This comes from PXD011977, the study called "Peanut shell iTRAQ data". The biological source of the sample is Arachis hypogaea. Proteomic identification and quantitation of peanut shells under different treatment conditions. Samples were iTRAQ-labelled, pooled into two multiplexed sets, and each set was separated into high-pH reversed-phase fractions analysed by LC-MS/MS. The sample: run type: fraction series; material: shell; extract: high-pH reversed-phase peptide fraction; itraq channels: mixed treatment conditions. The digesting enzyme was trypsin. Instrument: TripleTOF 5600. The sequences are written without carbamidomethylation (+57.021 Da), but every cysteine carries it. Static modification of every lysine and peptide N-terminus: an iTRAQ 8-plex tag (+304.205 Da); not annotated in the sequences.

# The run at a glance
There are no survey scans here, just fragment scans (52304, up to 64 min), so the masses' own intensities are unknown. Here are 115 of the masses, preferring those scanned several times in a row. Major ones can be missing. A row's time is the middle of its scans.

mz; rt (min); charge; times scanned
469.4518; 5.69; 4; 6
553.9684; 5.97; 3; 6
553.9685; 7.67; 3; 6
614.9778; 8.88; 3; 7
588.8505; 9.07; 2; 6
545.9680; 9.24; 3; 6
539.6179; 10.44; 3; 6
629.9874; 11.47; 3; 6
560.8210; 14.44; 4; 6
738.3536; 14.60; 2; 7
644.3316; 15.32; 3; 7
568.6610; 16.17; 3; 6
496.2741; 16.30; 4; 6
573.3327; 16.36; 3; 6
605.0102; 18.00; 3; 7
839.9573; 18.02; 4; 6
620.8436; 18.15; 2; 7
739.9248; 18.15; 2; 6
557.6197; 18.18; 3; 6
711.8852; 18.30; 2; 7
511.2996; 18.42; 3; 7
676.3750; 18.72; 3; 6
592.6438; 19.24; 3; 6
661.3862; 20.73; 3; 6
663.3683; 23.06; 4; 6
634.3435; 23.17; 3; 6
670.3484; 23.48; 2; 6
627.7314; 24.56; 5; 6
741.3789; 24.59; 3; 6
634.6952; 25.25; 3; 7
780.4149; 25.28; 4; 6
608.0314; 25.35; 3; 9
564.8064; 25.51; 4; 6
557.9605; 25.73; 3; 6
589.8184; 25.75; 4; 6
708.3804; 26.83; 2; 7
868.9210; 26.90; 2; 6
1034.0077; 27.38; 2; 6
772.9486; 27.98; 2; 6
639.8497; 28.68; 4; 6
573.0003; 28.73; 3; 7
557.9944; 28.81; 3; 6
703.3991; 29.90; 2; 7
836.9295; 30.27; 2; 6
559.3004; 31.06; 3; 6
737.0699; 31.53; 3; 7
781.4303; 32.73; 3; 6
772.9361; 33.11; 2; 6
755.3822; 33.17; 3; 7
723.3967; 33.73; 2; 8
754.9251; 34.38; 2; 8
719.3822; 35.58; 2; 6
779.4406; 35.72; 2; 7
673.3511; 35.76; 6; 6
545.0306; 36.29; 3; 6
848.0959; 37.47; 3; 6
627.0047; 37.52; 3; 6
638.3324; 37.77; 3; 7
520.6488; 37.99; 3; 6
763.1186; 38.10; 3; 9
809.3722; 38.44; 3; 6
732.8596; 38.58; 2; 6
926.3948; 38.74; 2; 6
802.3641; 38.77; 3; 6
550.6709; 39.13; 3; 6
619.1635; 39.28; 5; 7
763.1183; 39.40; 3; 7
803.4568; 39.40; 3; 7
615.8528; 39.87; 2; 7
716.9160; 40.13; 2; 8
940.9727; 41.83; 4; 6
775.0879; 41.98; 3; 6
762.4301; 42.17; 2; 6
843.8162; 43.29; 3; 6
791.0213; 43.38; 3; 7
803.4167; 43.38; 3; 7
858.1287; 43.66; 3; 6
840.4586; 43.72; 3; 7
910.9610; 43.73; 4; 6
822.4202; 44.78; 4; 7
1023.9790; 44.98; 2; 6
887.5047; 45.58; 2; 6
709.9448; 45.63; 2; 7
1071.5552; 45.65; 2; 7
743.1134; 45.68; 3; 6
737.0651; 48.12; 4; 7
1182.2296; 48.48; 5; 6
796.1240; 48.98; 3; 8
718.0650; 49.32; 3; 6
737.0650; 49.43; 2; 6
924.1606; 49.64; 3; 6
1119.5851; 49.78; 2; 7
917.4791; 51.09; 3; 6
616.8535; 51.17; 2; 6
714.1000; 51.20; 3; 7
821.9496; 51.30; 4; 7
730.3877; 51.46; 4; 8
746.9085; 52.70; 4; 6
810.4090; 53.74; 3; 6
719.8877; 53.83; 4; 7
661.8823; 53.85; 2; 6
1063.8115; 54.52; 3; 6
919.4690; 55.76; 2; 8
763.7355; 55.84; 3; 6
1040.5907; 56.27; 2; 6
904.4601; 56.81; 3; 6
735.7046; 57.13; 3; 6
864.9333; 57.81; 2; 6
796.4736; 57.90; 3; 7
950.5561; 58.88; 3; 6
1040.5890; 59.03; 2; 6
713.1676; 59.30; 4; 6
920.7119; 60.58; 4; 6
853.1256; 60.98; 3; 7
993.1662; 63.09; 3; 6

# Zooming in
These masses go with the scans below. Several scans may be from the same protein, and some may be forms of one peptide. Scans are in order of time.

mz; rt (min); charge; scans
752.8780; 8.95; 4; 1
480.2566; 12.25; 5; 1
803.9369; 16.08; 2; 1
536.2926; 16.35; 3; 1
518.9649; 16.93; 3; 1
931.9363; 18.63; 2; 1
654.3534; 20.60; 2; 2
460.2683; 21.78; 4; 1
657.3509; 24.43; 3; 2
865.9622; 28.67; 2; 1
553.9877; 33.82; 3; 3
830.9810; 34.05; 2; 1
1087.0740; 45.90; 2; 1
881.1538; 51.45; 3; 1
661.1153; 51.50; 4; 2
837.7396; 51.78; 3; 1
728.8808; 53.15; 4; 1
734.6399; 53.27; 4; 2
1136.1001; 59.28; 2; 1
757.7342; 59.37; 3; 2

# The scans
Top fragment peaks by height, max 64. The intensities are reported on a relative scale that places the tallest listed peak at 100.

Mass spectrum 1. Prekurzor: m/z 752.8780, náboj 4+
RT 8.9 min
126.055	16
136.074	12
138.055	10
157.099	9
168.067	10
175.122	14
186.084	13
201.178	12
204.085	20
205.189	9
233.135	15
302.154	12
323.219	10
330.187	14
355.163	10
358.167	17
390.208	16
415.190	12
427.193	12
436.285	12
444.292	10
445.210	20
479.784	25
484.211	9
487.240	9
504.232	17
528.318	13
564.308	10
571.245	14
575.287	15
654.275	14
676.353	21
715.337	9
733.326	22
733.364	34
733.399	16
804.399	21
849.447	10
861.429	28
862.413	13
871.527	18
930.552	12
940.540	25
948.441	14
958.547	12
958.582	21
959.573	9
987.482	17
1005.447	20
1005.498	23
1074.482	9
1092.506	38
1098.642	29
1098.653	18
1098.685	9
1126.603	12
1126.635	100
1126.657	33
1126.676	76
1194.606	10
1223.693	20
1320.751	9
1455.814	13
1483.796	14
Fragment matches: y1+ at 175.122 | y4+ at 390.208 | y6+ at 575.287 | y8+ at 733.364 | y9+ at 804.399 | y10+ at 861.429 | y11+ at 948.441 | y13+ at 1092.506 | b5+ at 871.527 | b6+ at 958.547 | b6++ at 479.784 | b7++ at 528.318 | b8+ at 1126.657 | b9+ at 1223.693 | b10+ at 1320.751 | b11+ at 1483.796 | y8-H2O+ at 715.337 | y13-H2O+ at 1074.482 | b6-H2O+ at 940.540 | b11-H2O++ at 733.399 | b14-NH3++ at 849.447 | a8+ at 1098.653 | a11+ at 1455.814 | int(PPYS) at 445.210 | Imm-Y at 136.074
Proposed sequence: RPLAESPAPPYSGSTTSGSGAGTANAGSR
Certainty: firm
Source protein: RNA helicase (Ahy_B04g069226, A0A444ZBY6)

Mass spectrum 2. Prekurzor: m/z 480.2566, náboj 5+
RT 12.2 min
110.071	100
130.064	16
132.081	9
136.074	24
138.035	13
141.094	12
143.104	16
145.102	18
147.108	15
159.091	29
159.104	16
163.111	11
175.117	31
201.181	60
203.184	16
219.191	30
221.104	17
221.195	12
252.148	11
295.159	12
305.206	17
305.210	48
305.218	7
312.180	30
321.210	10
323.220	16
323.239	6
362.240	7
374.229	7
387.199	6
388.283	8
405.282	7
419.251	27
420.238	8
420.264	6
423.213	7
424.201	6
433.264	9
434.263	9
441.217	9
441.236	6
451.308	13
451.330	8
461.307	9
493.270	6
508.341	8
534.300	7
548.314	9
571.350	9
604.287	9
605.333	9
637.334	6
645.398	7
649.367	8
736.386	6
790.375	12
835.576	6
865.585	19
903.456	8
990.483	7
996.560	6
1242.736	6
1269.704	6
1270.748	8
Fragment matches: y1+ at 175.117 | y2+ at 312.180 | y3+ at 441.217 | y4+ at 604.287 | y5+ at 790.375 | y6+ at 903.456 | y7+ at 990.483 | b1+ at 433.264 | b2+ at 865.585 | b4++ at 571.350 | b5+ at 1270.748 | y3-H2O+ at 423.213 | y3-NH3+ at 424.201 | a1+ at 405.282 | a5+ at 1242.736 | Imm-H at 110.071 | Imm-Y at 136.074 | Imm-W at 159.091
Proposed sequence: QKFEEHSIWYEHR
Certainty: firm
Source protein: Isocitrate dehydrogenase [NADP] (Ahy_B05g074517, A0A444YZ62)

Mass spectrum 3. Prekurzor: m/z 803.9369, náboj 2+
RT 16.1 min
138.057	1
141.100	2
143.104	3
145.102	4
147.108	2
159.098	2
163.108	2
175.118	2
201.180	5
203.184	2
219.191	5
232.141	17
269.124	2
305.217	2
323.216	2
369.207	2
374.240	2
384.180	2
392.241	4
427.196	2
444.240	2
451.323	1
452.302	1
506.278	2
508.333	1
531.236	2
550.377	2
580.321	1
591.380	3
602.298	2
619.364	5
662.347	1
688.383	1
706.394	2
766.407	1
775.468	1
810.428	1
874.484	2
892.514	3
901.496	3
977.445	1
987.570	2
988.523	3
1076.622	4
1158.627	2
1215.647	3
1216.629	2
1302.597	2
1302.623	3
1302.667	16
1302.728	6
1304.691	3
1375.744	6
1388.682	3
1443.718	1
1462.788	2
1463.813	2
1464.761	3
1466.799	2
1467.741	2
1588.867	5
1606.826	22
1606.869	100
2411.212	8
Fragment matches: y1+ at 175.118 | y2+ at 232.141 | y6+ at 602.298 | y10+ at 988.523 | y12+ at 1158.627 | y13+ at 1215.647 | b1+ at 392.241 | b3+ at 506.278 | b4+ at 619.364 | b5+ at 706.394 | b7+ at 892.514 | b9+ at 1076.622 | b12+ at 1375.744 | y4-NH3+ at 427.196 | b5-H2O+ at 688.383 | b7-H2O+ at 874.484 | b8-H2O+ at 987.570 | a4+ at 591.380 | parent+ at 1606.869
Proposed sequence: SGGLSVSLASPDGR
Certainty: firm
Source protein: AT-hook motif nuclear-localized protein (Ahy_A02g010081, A0A445EJ42)

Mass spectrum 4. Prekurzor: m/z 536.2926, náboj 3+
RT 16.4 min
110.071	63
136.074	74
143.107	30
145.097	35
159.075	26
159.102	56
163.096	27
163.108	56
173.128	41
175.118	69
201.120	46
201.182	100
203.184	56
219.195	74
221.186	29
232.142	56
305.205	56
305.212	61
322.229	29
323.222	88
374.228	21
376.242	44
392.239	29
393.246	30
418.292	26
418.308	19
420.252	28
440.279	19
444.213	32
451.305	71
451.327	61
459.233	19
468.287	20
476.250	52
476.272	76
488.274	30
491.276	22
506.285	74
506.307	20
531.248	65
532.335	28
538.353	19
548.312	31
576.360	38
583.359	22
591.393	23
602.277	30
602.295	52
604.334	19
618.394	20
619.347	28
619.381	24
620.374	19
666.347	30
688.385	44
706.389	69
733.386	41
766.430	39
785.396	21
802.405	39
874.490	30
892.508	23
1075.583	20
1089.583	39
Same neutral mass as scan 3, at another charge and at about the same time. The peaks in common include that scan's b1+, b3+, b7+, y1+, y2+ and y6+.
Fragment matches: y1+ at 175.118 | y2+ at 232.142 | y4+ at 444.213 | y5+ at 531.248 | y6+ at 602.295 | y8+ at 802.405 | b1+ at 392.239 | b3+ at 506.285 | b4+ at 619.381 | b7+ at 892.508 | b3-H2O+ at 488.274 | b5-H2O+ at 688.385 | b7-H2O+ at 874.490 | tag ion at 305.212
Proposed sequence: SGGLSVSLASPDGR
Certainty: firm
Source protein: AT-hook motif nuclear-localized protein (Ahy_A02g010081, A0A445EJ42)

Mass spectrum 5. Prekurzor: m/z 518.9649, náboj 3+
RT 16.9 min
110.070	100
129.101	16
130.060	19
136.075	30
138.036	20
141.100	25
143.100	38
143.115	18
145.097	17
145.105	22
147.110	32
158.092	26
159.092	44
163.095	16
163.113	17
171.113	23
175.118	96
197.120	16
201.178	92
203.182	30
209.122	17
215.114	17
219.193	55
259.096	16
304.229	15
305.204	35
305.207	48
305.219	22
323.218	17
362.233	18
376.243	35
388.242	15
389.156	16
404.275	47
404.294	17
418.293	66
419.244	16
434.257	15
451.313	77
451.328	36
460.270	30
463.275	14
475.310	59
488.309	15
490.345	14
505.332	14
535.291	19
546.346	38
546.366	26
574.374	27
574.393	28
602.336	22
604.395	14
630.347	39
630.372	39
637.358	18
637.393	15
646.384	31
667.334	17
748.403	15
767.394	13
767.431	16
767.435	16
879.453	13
Fragment matches: y1+ at 175.118 | y6+ at 630.347 | y7+ at 767.431 | b1+ at 418.293 | b2+ at 546.346 | b5++ at 463.275 | y1-NH3+ at 158.092 | Imm-H at 110.070
Proposed sequence: LQLEHGLAVDR
Certainty: firm
Source protein: 3,4-dihydroxy-2-butanone kinase (Ahy_B05g075600, A0A444Z1I5)

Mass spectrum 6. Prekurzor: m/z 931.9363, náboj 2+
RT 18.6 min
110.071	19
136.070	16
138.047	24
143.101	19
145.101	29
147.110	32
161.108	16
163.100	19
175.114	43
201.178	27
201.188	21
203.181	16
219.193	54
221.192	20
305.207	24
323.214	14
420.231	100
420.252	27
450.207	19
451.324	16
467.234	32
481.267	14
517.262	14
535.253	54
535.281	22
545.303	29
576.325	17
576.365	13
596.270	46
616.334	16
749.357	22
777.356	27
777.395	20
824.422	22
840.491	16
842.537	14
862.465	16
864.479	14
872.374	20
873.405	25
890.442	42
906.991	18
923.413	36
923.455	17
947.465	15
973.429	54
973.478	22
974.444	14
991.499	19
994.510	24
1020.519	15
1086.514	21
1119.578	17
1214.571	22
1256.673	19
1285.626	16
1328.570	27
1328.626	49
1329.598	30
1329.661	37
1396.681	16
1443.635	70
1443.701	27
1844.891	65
Fragment matches: y3+ at 467.234 | y4+ at 596.270 | y6+ at 872.374 | y7+ at 973.429 | y8+ at 1086.514 | y9+ at 1214.571 | y10+ at 1328.626 | y11+ at 1443.635 | b4+ at 777.356 | b5+ at 890.442 | b6+ at 991.499 | b9+ at 1396.681 | y8-NH3++ at 535.253 | b2-H2O+ at 517.262 | b6-H2O+ at 973.478 | a5+ at 862.465 | parent-NH3++ at 923.413
Proposed sequence: DDNQLTFEEYER
Certainty: firm
Source protein: Zinc finger ZPR1-type domain-containing protein (Ahy_A04g020243, A0A445DHB3)

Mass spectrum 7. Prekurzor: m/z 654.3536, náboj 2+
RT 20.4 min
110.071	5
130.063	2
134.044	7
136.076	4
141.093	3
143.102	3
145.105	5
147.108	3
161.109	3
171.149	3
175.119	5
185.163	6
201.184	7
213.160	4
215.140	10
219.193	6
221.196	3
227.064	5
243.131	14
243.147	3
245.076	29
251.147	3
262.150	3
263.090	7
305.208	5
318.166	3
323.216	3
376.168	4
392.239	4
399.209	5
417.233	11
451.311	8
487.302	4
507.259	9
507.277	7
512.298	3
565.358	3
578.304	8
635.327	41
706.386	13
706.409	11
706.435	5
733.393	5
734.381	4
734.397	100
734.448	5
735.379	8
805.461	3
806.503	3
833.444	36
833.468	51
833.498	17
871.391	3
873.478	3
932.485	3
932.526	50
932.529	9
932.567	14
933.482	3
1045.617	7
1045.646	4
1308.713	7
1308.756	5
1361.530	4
Fragment matches: y1+ at 134.044 | y2+ at 263.090 | y3+ at 376.168 | b1+ at 392.239 | b2+ at 507.277 | b3+ at 578.304 | b4+ at 635.327 | b5+ at 734.397 | b6+ at 833.468 | b7+ at 932.529 | b8+ at 1045.617 | y2-H2O+ at 245.076 | int(VL-CO) at 185.163 | int(VL) at 213.160 | int(LE-CO) at 215.140 | int(LE) at 243.131
Proposed sequence: SDAGVVVLED
Certainty: firm
Source protein: CHD3-type chromatin-remodeling factor PICKLE (Ahy_B10g104574, A0A444X676)

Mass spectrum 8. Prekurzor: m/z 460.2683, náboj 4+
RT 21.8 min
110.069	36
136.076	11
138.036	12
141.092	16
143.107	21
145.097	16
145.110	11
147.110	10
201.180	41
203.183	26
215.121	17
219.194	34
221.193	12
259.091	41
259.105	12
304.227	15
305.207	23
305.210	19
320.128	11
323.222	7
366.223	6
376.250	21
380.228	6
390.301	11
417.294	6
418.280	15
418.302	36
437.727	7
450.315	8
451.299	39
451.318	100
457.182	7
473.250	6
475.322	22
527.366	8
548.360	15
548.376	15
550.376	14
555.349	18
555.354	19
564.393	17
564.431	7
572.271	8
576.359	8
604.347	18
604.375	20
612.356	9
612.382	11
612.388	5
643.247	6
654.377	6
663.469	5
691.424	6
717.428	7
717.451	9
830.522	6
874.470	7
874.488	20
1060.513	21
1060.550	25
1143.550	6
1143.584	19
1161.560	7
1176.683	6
Fragment matches: y1+ at 451.318 | y2+ at 564.393 | b1+ at 418.302 | b2+ at 555.354 | b3+ at 612.382 | b4++ at 380.228 | b5+ at 874.470 | b6++ at 473.250 | b7+ at 1060.550 | b8-H2O+ at 1143.584 | a1+ at 390.301 | a2+ at 527.366 | int(HGFD) at 457.182 | Imm-H at 110.069
Proposed sequence: IHGFDADTIIK
Certainty: firm
Source protein: Cytochrome P450 (Ahy_A05g022440, A0A445D0N9)

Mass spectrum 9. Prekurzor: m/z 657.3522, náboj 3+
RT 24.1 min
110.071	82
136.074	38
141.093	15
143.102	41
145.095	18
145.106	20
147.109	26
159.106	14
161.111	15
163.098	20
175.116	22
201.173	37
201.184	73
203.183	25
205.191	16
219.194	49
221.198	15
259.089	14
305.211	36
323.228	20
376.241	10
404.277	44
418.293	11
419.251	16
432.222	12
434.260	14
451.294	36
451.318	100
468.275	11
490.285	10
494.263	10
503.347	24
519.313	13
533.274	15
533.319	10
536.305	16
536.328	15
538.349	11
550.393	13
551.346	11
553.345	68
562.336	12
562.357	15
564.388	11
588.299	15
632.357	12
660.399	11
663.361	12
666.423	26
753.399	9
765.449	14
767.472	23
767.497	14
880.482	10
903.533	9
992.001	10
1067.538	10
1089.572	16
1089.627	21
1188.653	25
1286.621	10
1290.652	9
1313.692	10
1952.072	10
Fragment matches: y1+ at 175.116 | y5+ at 553.345 | y6+ at 666.423 | y7+ at 767.472 | b1+ at 404.277 | b2+ at 503.347 | b4+ at 765.449 | b5+ at 880.482 | y5-NH3+ at 536.328 | b9-H2O+ at 1286.621 | Imm-H at 110.071 | tag ion at 305.211
Proposed sequence: VVFDDEGHTLPPLAR
Certainty: good
Source protein: ATP-dependent RNA helicase (Ahy_A07g031309, A0A445C3K5)

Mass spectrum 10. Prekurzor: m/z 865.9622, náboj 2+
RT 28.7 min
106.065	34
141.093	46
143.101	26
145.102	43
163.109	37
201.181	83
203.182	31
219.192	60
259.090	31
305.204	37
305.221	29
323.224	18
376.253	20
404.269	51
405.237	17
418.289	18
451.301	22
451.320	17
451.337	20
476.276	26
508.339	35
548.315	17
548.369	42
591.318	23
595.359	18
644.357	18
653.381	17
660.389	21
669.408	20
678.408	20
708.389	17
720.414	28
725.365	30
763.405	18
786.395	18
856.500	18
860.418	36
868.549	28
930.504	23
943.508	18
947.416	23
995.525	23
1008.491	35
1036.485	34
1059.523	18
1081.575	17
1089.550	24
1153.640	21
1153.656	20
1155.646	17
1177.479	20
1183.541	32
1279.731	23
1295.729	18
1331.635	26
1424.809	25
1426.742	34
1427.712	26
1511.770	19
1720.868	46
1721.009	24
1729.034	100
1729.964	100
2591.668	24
Fragment matches: y1+ at 451.320 | y2+ at 548.369 | b5+ at 1036.485 | b6+ at 1183.541 | y3-NH3+ at 678.408
Proposed sequence: EYEFYFPK
Certainty: speculative
Source protein: CHD3-type chromatin-remodeling factor PICKLE (Ahy_B10g104574, A0A444X676), if the peptide is right

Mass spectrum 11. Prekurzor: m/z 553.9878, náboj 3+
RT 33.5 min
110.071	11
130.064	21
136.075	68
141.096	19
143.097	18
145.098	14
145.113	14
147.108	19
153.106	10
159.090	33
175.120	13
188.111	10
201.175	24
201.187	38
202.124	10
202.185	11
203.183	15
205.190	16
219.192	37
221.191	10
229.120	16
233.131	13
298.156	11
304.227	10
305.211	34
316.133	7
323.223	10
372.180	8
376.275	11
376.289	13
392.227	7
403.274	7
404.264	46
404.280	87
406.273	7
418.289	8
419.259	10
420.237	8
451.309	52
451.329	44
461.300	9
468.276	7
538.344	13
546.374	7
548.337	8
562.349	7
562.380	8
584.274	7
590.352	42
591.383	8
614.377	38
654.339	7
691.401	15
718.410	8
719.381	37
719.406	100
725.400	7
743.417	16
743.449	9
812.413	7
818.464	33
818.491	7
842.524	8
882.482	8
Fragment matches: y1+ at 451.309 | y2+ at 614.377 | y3+ at 743.417 | b1+ at 404.280 | b2+ at 590.352 | b3+ at 719.406 | b4+ at 818.464 | y3-H2O+ at 725.400 | a1+ at 376.289 | a3+ at 691.401 | Imm-Y at 136.075 | Imm-W at 159.090 | tag ion at 305.211
Proposed sequence: VWEVVEYK
Certainty: firm
Source protein: Aldose 1-epimerase (Ahy_A05g022821, A0A445D1Z9)

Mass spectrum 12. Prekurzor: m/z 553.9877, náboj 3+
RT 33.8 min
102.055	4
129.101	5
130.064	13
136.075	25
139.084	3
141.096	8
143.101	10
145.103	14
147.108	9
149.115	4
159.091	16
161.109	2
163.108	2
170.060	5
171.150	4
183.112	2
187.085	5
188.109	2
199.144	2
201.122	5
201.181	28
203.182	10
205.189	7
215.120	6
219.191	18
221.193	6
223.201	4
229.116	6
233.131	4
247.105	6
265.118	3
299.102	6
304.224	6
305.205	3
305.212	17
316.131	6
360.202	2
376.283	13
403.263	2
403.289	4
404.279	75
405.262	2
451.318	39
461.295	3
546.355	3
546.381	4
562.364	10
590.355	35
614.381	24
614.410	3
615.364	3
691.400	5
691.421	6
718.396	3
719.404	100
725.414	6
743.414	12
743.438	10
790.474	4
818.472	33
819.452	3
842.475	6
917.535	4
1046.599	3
Same precursor as scan 11 and at about the same time. The peaks in common include scan 11's b1+, b2+, b3+, b4+, y1+, y2+ and y3+.
Fragment matches: y1+ at 451.318 | y2+ at 614.381 | y3+ at 743.414 | b1+ at 404.279 | b2+ at 590.355 | b3+ at 719.404 | b4+ at 818.472 | b5+ at 917.535 | b6+ at 1046.599 | y3-H2O+ at 725.414 | a1+ at 376.283 | a2+ at 562.364 | a3+ at 691.400 | a4+ at 790.474 | int(VV-CO) at 171.150 | int(VV) at 199.144 | int(EV-CO) at 201.122 | int(EV) at 229.116 | int(WE) at 316.131 | Imm-E at 102.055 | Imm-Y at 136.075 | Imm-W at 159.091 | tag ion at 305.212
Proposed sequence: VWEVVEYK
Certainty: firm
Source protein: Aldose 1-epimerase (Ahy_A05g022821, A0A445D1Z9)

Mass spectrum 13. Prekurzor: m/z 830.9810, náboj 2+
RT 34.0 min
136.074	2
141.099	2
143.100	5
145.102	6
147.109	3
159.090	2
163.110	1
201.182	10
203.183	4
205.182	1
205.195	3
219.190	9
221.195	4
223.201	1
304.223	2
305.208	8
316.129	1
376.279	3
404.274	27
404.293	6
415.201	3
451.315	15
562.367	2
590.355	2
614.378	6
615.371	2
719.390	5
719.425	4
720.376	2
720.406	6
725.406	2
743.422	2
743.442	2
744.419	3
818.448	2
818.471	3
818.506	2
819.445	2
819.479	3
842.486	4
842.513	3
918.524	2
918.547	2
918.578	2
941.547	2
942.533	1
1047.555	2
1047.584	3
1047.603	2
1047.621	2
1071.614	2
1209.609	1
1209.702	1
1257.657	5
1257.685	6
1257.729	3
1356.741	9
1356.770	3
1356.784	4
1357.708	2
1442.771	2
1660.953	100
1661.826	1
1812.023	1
Fragment matches: y1+ at 451.315 | y2+ at 614.378 | y3+ at 743.422 | y4+ at 842.486 | y5+ at 941.547 | b1+ at 404.274 | b2+ at 590.355 | b3+ at 719.390 | b4+ at 818.471 | y3-H2O+ at 725.406 | a1+ at 376.279 | a2+ at 562.367 | Imm-Y at 136.074 | Imm-W at 159.090 | tag ion at 305.208 | y3+ isotope at 744.419 | b4+ isotope at 819.479
Proposed sequence: VWEVVEYK as its M+1 isotope
Certainty: firm
Source protein: Aldose 1-epimerase (Ahy_A05g022821, A0A445D1Z9)

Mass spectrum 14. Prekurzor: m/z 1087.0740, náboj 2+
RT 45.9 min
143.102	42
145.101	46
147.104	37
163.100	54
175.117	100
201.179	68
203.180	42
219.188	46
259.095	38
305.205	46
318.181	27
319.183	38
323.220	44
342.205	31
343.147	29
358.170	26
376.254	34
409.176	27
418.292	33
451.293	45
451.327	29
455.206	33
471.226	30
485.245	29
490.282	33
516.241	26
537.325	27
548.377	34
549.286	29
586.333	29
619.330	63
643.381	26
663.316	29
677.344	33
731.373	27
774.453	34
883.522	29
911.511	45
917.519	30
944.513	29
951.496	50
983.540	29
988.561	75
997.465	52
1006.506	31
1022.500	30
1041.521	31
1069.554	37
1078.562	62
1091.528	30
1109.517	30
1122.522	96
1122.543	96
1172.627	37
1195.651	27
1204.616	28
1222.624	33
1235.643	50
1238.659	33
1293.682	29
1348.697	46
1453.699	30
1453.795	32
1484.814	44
Fragment matches: y1+ at 175.117 | y8+ at 951.496 | b2+ at 490.282 | b3+ at 619.330 | b7+ at 1022.500 | b8+ at 1109.517 | b9+ at 1222.624 | y5-NH3+ at 663.316 | y12-H2O+ at 1348.697 | b8-H2O+ at 1091.528 | b9-H2O+ at 1204.616
Proposed sequence: GQETSTNSIASIFAWTR
Certainty: good
Source protein: Isocitrate dehydrogenase [NADP] (Ahy_B05g074517, A0A444YZ62)

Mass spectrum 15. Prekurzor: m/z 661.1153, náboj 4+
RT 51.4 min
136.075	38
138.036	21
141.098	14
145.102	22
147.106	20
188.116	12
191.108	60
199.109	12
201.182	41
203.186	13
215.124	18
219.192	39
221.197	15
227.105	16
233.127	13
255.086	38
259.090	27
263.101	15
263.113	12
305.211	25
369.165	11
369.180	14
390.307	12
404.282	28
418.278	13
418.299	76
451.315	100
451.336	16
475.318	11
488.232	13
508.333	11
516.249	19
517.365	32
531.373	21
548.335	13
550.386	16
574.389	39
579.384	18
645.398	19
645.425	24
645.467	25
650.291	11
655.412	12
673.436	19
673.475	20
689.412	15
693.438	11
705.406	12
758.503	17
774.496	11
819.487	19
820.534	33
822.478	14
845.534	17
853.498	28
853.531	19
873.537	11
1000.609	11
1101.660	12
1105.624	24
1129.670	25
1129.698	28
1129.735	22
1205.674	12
Fragment matches: y1+ at 451.315 | y3+ at 693.438 | y4+ at 822.478 | b1+ at 418.299 | b2+ at 531.373 | b3+ at 645.425 | b4+ at 758.503 | b5+ at 873.537 | b8+ at 1205.674 | a1+ at 390.307 | a5+ at 845.534 | tag ion at 305.211
Proposed sequence: LLNIN[Deamidated]ANFISDEGIEELK
Certainty: good
Also possible: LLNINAN[Deamidated]FISDEGIEELK (speculative)
Source protein: WPP domain-containing protein (Ahy_B02g059146, A0A445AG80)

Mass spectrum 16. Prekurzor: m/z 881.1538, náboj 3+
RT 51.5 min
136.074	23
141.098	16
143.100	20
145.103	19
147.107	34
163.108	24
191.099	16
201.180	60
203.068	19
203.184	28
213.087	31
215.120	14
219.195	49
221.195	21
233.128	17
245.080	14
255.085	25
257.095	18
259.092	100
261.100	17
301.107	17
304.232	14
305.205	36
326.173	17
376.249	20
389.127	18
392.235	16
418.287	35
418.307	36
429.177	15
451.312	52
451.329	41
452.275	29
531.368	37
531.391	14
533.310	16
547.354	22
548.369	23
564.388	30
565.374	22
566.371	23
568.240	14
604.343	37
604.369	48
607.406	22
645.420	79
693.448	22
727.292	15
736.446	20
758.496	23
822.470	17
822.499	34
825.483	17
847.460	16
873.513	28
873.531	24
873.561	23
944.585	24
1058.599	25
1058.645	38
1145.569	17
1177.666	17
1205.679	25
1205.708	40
Same neutral mass as scan 15, in a different charge state and at about the same time. Shared peaks include scan 15's b3+, b4+, b5+, b8+, y1+ and y3+.
Fragment matches: y1+ at 451.312 | y3+ at 693.448 | y4+ at 822.499 | b2+ at 531.391 | b3+ at 645.420 | b4+ at 758.496 | b5+ at 873.531 | b6+ at 944.585 | b7+ at 1058.599 | b8+ at 1205.679
Proposed sequence: LLNIN[Deamidated]ANFISDEGIEELK
Certainty: firm
Source protein: WPP domain-containing protein (Ahy_B02g059146, A0A445AG80)

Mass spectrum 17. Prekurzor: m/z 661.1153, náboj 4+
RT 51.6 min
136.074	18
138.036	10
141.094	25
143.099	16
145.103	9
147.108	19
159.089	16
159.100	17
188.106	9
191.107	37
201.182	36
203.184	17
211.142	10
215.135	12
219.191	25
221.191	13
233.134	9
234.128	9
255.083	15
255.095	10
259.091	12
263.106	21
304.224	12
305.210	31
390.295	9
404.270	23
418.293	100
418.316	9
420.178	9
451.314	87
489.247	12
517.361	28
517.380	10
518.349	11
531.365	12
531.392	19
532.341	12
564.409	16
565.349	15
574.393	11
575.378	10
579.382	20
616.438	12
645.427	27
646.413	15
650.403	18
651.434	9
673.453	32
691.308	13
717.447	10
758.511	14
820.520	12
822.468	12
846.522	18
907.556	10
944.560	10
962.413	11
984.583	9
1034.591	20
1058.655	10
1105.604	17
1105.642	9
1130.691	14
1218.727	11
Fragment matches: y1+ at 451.314 | y2+ at 564.409 | b1+ at 418.293 | b3+ at 645.427 | b4+ at 758.511 | b6+ at 944.560 | a1+ at 390.295 | tag ion at 305.210
Proposed sequence: LLNIN[Deamidated]ANFISDEGIEELK
Certainty: tentative
Also possible: LLNINAN[Deamidated]FISDEGIEELK (speculative)
Source protein: WPP domain-containing protein (Ahy_B02g059146, A0A445AG80), if the peptide is right

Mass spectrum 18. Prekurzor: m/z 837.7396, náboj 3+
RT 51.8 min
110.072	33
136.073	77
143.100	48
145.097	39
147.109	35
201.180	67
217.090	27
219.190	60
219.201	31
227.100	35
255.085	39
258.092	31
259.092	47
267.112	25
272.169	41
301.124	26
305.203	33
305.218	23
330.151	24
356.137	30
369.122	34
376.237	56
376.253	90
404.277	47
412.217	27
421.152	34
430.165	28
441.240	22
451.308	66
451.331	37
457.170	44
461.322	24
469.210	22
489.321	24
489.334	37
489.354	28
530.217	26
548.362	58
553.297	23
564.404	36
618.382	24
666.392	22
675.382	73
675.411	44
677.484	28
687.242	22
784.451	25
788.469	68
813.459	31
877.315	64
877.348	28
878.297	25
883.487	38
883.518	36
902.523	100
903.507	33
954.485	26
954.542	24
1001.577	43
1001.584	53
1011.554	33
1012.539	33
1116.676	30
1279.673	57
Fragment matches: -
Proposed sequence: no peptide assigned

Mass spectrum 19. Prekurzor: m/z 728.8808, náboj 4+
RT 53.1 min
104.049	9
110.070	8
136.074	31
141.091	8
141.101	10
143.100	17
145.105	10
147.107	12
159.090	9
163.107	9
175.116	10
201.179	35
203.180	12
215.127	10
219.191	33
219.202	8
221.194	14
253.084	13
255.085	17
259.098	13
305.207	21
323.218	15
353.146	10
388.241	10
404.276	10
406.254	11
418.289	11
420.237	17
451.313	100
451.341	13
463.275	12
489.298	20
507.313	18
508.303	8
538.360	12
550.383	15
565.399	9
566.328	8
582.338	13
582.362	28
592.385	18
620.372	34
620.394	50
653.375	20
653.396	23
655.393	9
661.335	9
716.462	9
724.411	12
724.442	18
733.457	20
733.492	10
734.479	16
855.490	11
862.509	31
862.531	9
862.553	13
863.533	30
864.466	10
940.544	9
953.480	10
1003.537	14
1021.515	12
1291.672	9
Fragment matches: y1+ at 451.313 | y3+ at 653.375 | y4+ at 724.411 | b1+ at 404.276 | Imm-H at 110.070 | Imm-Y at 136.074 | Imm-W at 159.090
Proposed sequence: VHSVHGWLM[Oxidation]FNIFHYASDK
Certainty: tentative
Source protein: KIB1-4 beta-propeller domain-containing protein (Ahy_A02g005700, A0A445E7J3), if the peptide is right

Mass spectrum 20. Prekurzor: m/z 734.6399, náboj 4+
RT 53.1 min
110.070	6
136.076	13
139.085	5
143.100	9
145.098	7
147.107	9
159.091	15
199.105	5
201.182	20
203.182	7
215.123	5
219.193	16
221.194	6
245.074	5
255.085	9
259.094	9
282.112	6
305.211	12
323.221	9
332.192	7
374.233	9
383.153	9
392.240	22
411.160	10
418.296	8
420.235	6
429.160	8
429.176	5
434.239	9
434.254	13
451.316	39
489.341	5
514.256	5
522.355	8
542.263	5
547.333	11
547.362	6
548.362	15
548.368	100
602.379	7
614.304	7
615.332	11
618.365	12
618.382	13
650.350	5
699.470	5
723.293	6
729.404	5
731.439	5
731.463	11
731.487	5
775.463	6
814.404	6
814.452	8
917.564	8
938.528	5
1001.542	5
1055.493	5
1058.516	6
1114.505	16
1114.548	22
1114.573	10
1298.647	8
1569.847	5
Fragment matches: y1+ at 451.316 | y2+ at 522.355 | y11+ at 1569.847 | b1+ at 434.254 | b2+ at 547.333 | b4+ at 775.463 | b5+ at 938.528 | Imm-Y at 136.076 | tag ion at 305.211
Proposed sequence: ELIDYLEVSENDFRGDLTAK
Certainty: fair
Source protein: AP-1 complex subunit gamma (Ahy_B05g078275, A0A444Z6Q3), if the peptide is right

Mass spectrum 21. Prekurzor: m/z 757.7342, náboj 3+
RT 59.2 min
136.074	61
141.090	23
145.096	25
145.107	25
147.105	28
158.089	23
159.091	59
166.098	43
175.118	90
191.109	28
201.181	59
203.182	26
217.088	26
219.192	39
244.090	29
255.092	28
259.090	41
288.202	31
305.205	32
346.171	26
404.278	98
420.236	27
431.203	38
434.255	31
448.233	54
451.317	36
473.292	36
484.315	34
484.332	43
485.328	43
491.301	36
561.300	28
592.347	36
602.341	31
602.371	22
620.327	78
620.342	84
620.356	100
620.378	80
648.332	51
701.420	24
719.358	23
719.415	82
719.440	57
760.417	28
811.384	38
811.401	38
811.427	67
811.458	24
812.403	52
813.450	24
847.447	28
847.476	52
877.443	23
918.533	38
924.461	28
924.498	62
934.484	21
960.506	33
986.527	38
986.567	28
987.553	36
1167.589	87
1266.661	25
Fragment matches: y1+ at 175.118 | y3+ at 448.233 | y6+ at 811.401 | y7+ at 924.498 | y9+ at 1167.589 | y10+ at 1266.661 | b1+ at 404.278 | b3+ at 620.356 | b4+ at 719.415 | b5+ at 847.476 | b6+ at 918.533 | y3-NH3+ at 431.203 | b3-H2O+ at 602.341 | b4-H2O+ at 701.420 | b7-H2O+ at 987.553 | Imm-Y at 136.074 | Imm-W at 159.091
Proposed sequence: VSEVQASVNELYSLWSR
Certainty: firm
Source protein: Cytochrome P450 (Ahy_A05g022440, A0A445D0N9)

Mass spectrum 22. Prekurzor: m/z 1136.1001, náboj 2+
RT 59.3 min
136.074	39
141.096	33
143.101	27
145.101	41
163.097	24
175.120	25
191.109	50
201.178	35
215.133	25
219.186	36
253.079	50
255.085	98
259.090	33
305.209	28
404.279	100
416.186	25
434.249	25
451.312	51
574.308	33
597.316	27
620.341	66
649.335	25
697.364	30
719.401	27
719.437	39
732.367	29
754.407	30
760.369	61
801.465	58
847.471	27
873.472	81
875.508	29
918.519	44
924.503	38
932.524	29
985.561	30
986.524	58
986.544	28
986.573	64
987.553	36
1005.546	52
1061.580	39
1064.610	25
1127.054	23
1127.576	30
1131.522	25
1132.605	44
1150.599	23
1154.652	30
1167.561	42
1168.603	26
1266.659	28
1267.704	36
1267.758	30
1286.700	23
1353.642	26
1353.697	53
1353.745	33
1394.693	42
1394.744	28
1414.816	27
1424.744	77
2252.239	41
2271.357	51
Same neutral mass as scan 21, in a different charge state and at about the same time. Shared peaks include that scan's b1+, b5+, b6+, y1+, y7+ and y10+.
Fragment matches: y1+ at 175.120 | y7+ at 924.503 | y9+ at 1167.561 | y10+ at 1266.659 | y11+ at 1353.697 | y12+ at 1424.744 | b1+ at 404.279 | b4+ at 719.437 | b5+ at 847.471 | b6+ at 918.519 | b7+ at 1005.546 | b7-H2O+ at 987.553 | parent-NH3++ at 1127.576 | Imm-Y at 136.074
Proposed sequence: VSEVQASVNELYSLWSR
Certainty: firm
Source protein: Cytochrome P450 (Ahy_A05g022440, A0A445D0N9)

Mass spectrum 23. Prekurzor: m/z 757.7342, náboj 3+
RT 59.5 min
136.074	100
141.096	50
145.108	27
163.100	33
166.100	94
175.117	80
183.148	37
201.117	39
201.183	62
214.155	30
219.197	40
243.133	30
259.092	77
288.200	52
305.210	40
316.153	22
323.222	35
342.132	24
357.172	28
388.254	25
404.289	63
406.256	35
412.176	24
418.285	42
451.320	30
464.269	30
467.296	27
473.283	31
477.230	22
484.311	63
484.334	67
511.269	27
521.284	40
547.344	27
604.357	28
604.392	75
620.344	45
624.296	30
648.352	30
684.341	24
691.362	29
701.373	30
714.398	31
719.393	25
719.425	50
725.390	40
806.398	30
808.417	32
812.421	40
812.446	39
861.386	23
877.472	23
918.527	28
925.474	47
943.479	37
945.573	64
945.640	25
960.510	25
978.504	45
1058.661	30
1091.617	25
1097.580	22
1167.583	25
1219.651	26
The same precursor as scan 21 and at about the same time. Recurring here: that scan's b1+, b3+, b4+, b6+, y1+ and y9+.
Fragment matches: y1+ at 175.117 | y5+ at 648.352 | y9+ at 1167.583 | b1+ at 404.289 | b3+ at 620.344 | b4+ at 719.425 | b6+ at 918.527 | y16-H2O++ at 925.474 | Imm-Y at 136.074
Proposed sequence: VSEVQASVNELYSLWSR
Certainty: good
Source protein: Cytochrome P450 (Ahy_A05g022440, A0A445D0N9)

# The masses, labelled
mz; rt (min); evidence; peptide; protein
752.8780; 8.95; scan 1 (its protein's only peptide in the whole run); RPLAESPAPPYSGSTTSGSGAGTANAGSR; RNA helicase (A0A444ZBY6) (rests on one peptide)
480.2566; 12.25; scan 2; QKFEEHSIWYEHR; Isocitrate dehydrogenase [NADP] (A0A444YZ62)
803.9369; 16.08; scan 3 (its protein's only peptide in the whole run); SGGLSVSLASPDGR; AT-hook motif nuclear-localized protein (A0A445EJ42) (rests on one peptide)
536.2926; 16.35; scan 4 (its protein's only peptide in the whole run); SGGLSVSLASPDGR; AT-hook motif nuclear-localized protein (A0A445EJ42) (rests on one peptide)
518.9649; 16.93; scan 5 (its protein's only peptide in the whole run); LQLEHGLAVDR; 3,4-dihydroxy-2-butanone kinase (A0A444Z1I5) (rests on one peptide)
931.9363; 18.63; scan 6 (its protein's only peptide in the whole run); DDNQLTFEEYER; Zinc finger ZPR1-type domain-containing protein (A0A445DHB3) (rests on one peptide)
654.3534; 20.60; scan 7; SDAGVVVLED; CHD3-type chromatin-remodeling factor PICKLE (A0A444X676)
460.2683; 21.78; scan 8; IHGFDADTIIK; Cytochrome P450 (A0A445D0N9)
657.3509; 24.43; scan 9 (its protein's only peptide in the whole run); VVFDDEGHTLPPLAR; ATP-dependent RNA helicase (A0A445C3K5) (rests on one peptide)
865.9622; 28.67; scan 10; EYEFYFPK (only a guess); CHD3-type chromatin-remodeling factor PICKLE (A0A444X676), if the peptide is right
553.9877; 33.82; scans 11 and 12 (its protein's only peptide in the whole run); VWEVVEYK; Aldose 1-epimerase (A0A445D1Z9) (rests on one peptide)
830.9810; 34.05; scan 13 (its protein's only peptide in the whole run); VWEVVEYK as its M+1 isotope; Aldose 1-epimerase (A0A445D1Z9) (rests on one peptide)
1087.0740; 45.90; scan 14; GQETSTNSIASIFAWTR; Isocitrate dehydrogenase [NADP] (A0A444YZ62)
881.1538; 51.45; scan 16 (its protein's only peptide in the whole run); LLNIN[Deamidated]ANFISDEGIEELK; WPP domain-containing protein (A0A445AG80) (rests on one peptide)
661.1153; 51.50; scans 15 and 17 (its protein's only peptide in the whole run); LLNIN[Deamidated]ANFISDEGIEELK (site uncertain); WPP domain-containing protein (A0A445AG80) (rests on one peptide)
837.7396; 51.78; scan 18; no label; -
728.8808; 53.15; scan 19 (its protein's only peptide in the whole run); VHSVHGWLM[Oxidation]FNIFHYASDK (only a guess); KIB1-4 beta-propeller domain-containing protein (A0A445E7J3), if the peptide is right (rests on one peptide)
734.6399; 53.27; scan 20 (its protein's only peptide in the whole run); ELIDYLEVSENDFRGDLTAK (uncertain); AP-1 complex subunit gamma (A0A444Z6Q3), if the peptide is right (rests on one peptide)
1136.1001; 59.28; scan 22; VSEVQASVNELYSLWSR; Cytochrome P450 (A0A445D0N9)
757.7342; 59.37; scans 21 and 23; VSEVQASVNELYSLWSR; Cytochrome P450 (A0A445D0N9)

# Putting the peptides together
- Scans 2 and 14: 2 peptides of Isocitrate dehydrogenase [NADP] (Ahy_B05g074517, A0A444YZ62). These scans cover residues 309-321 and 394-410 of its 486 residues.
- Scans 8, 21, 22 and 23: 2 peptides of Cytochrome P450 (Ahy_A05g022440, A0A445D0N9). These scans cover residues 158-174 and 308-318 of its 532 residues.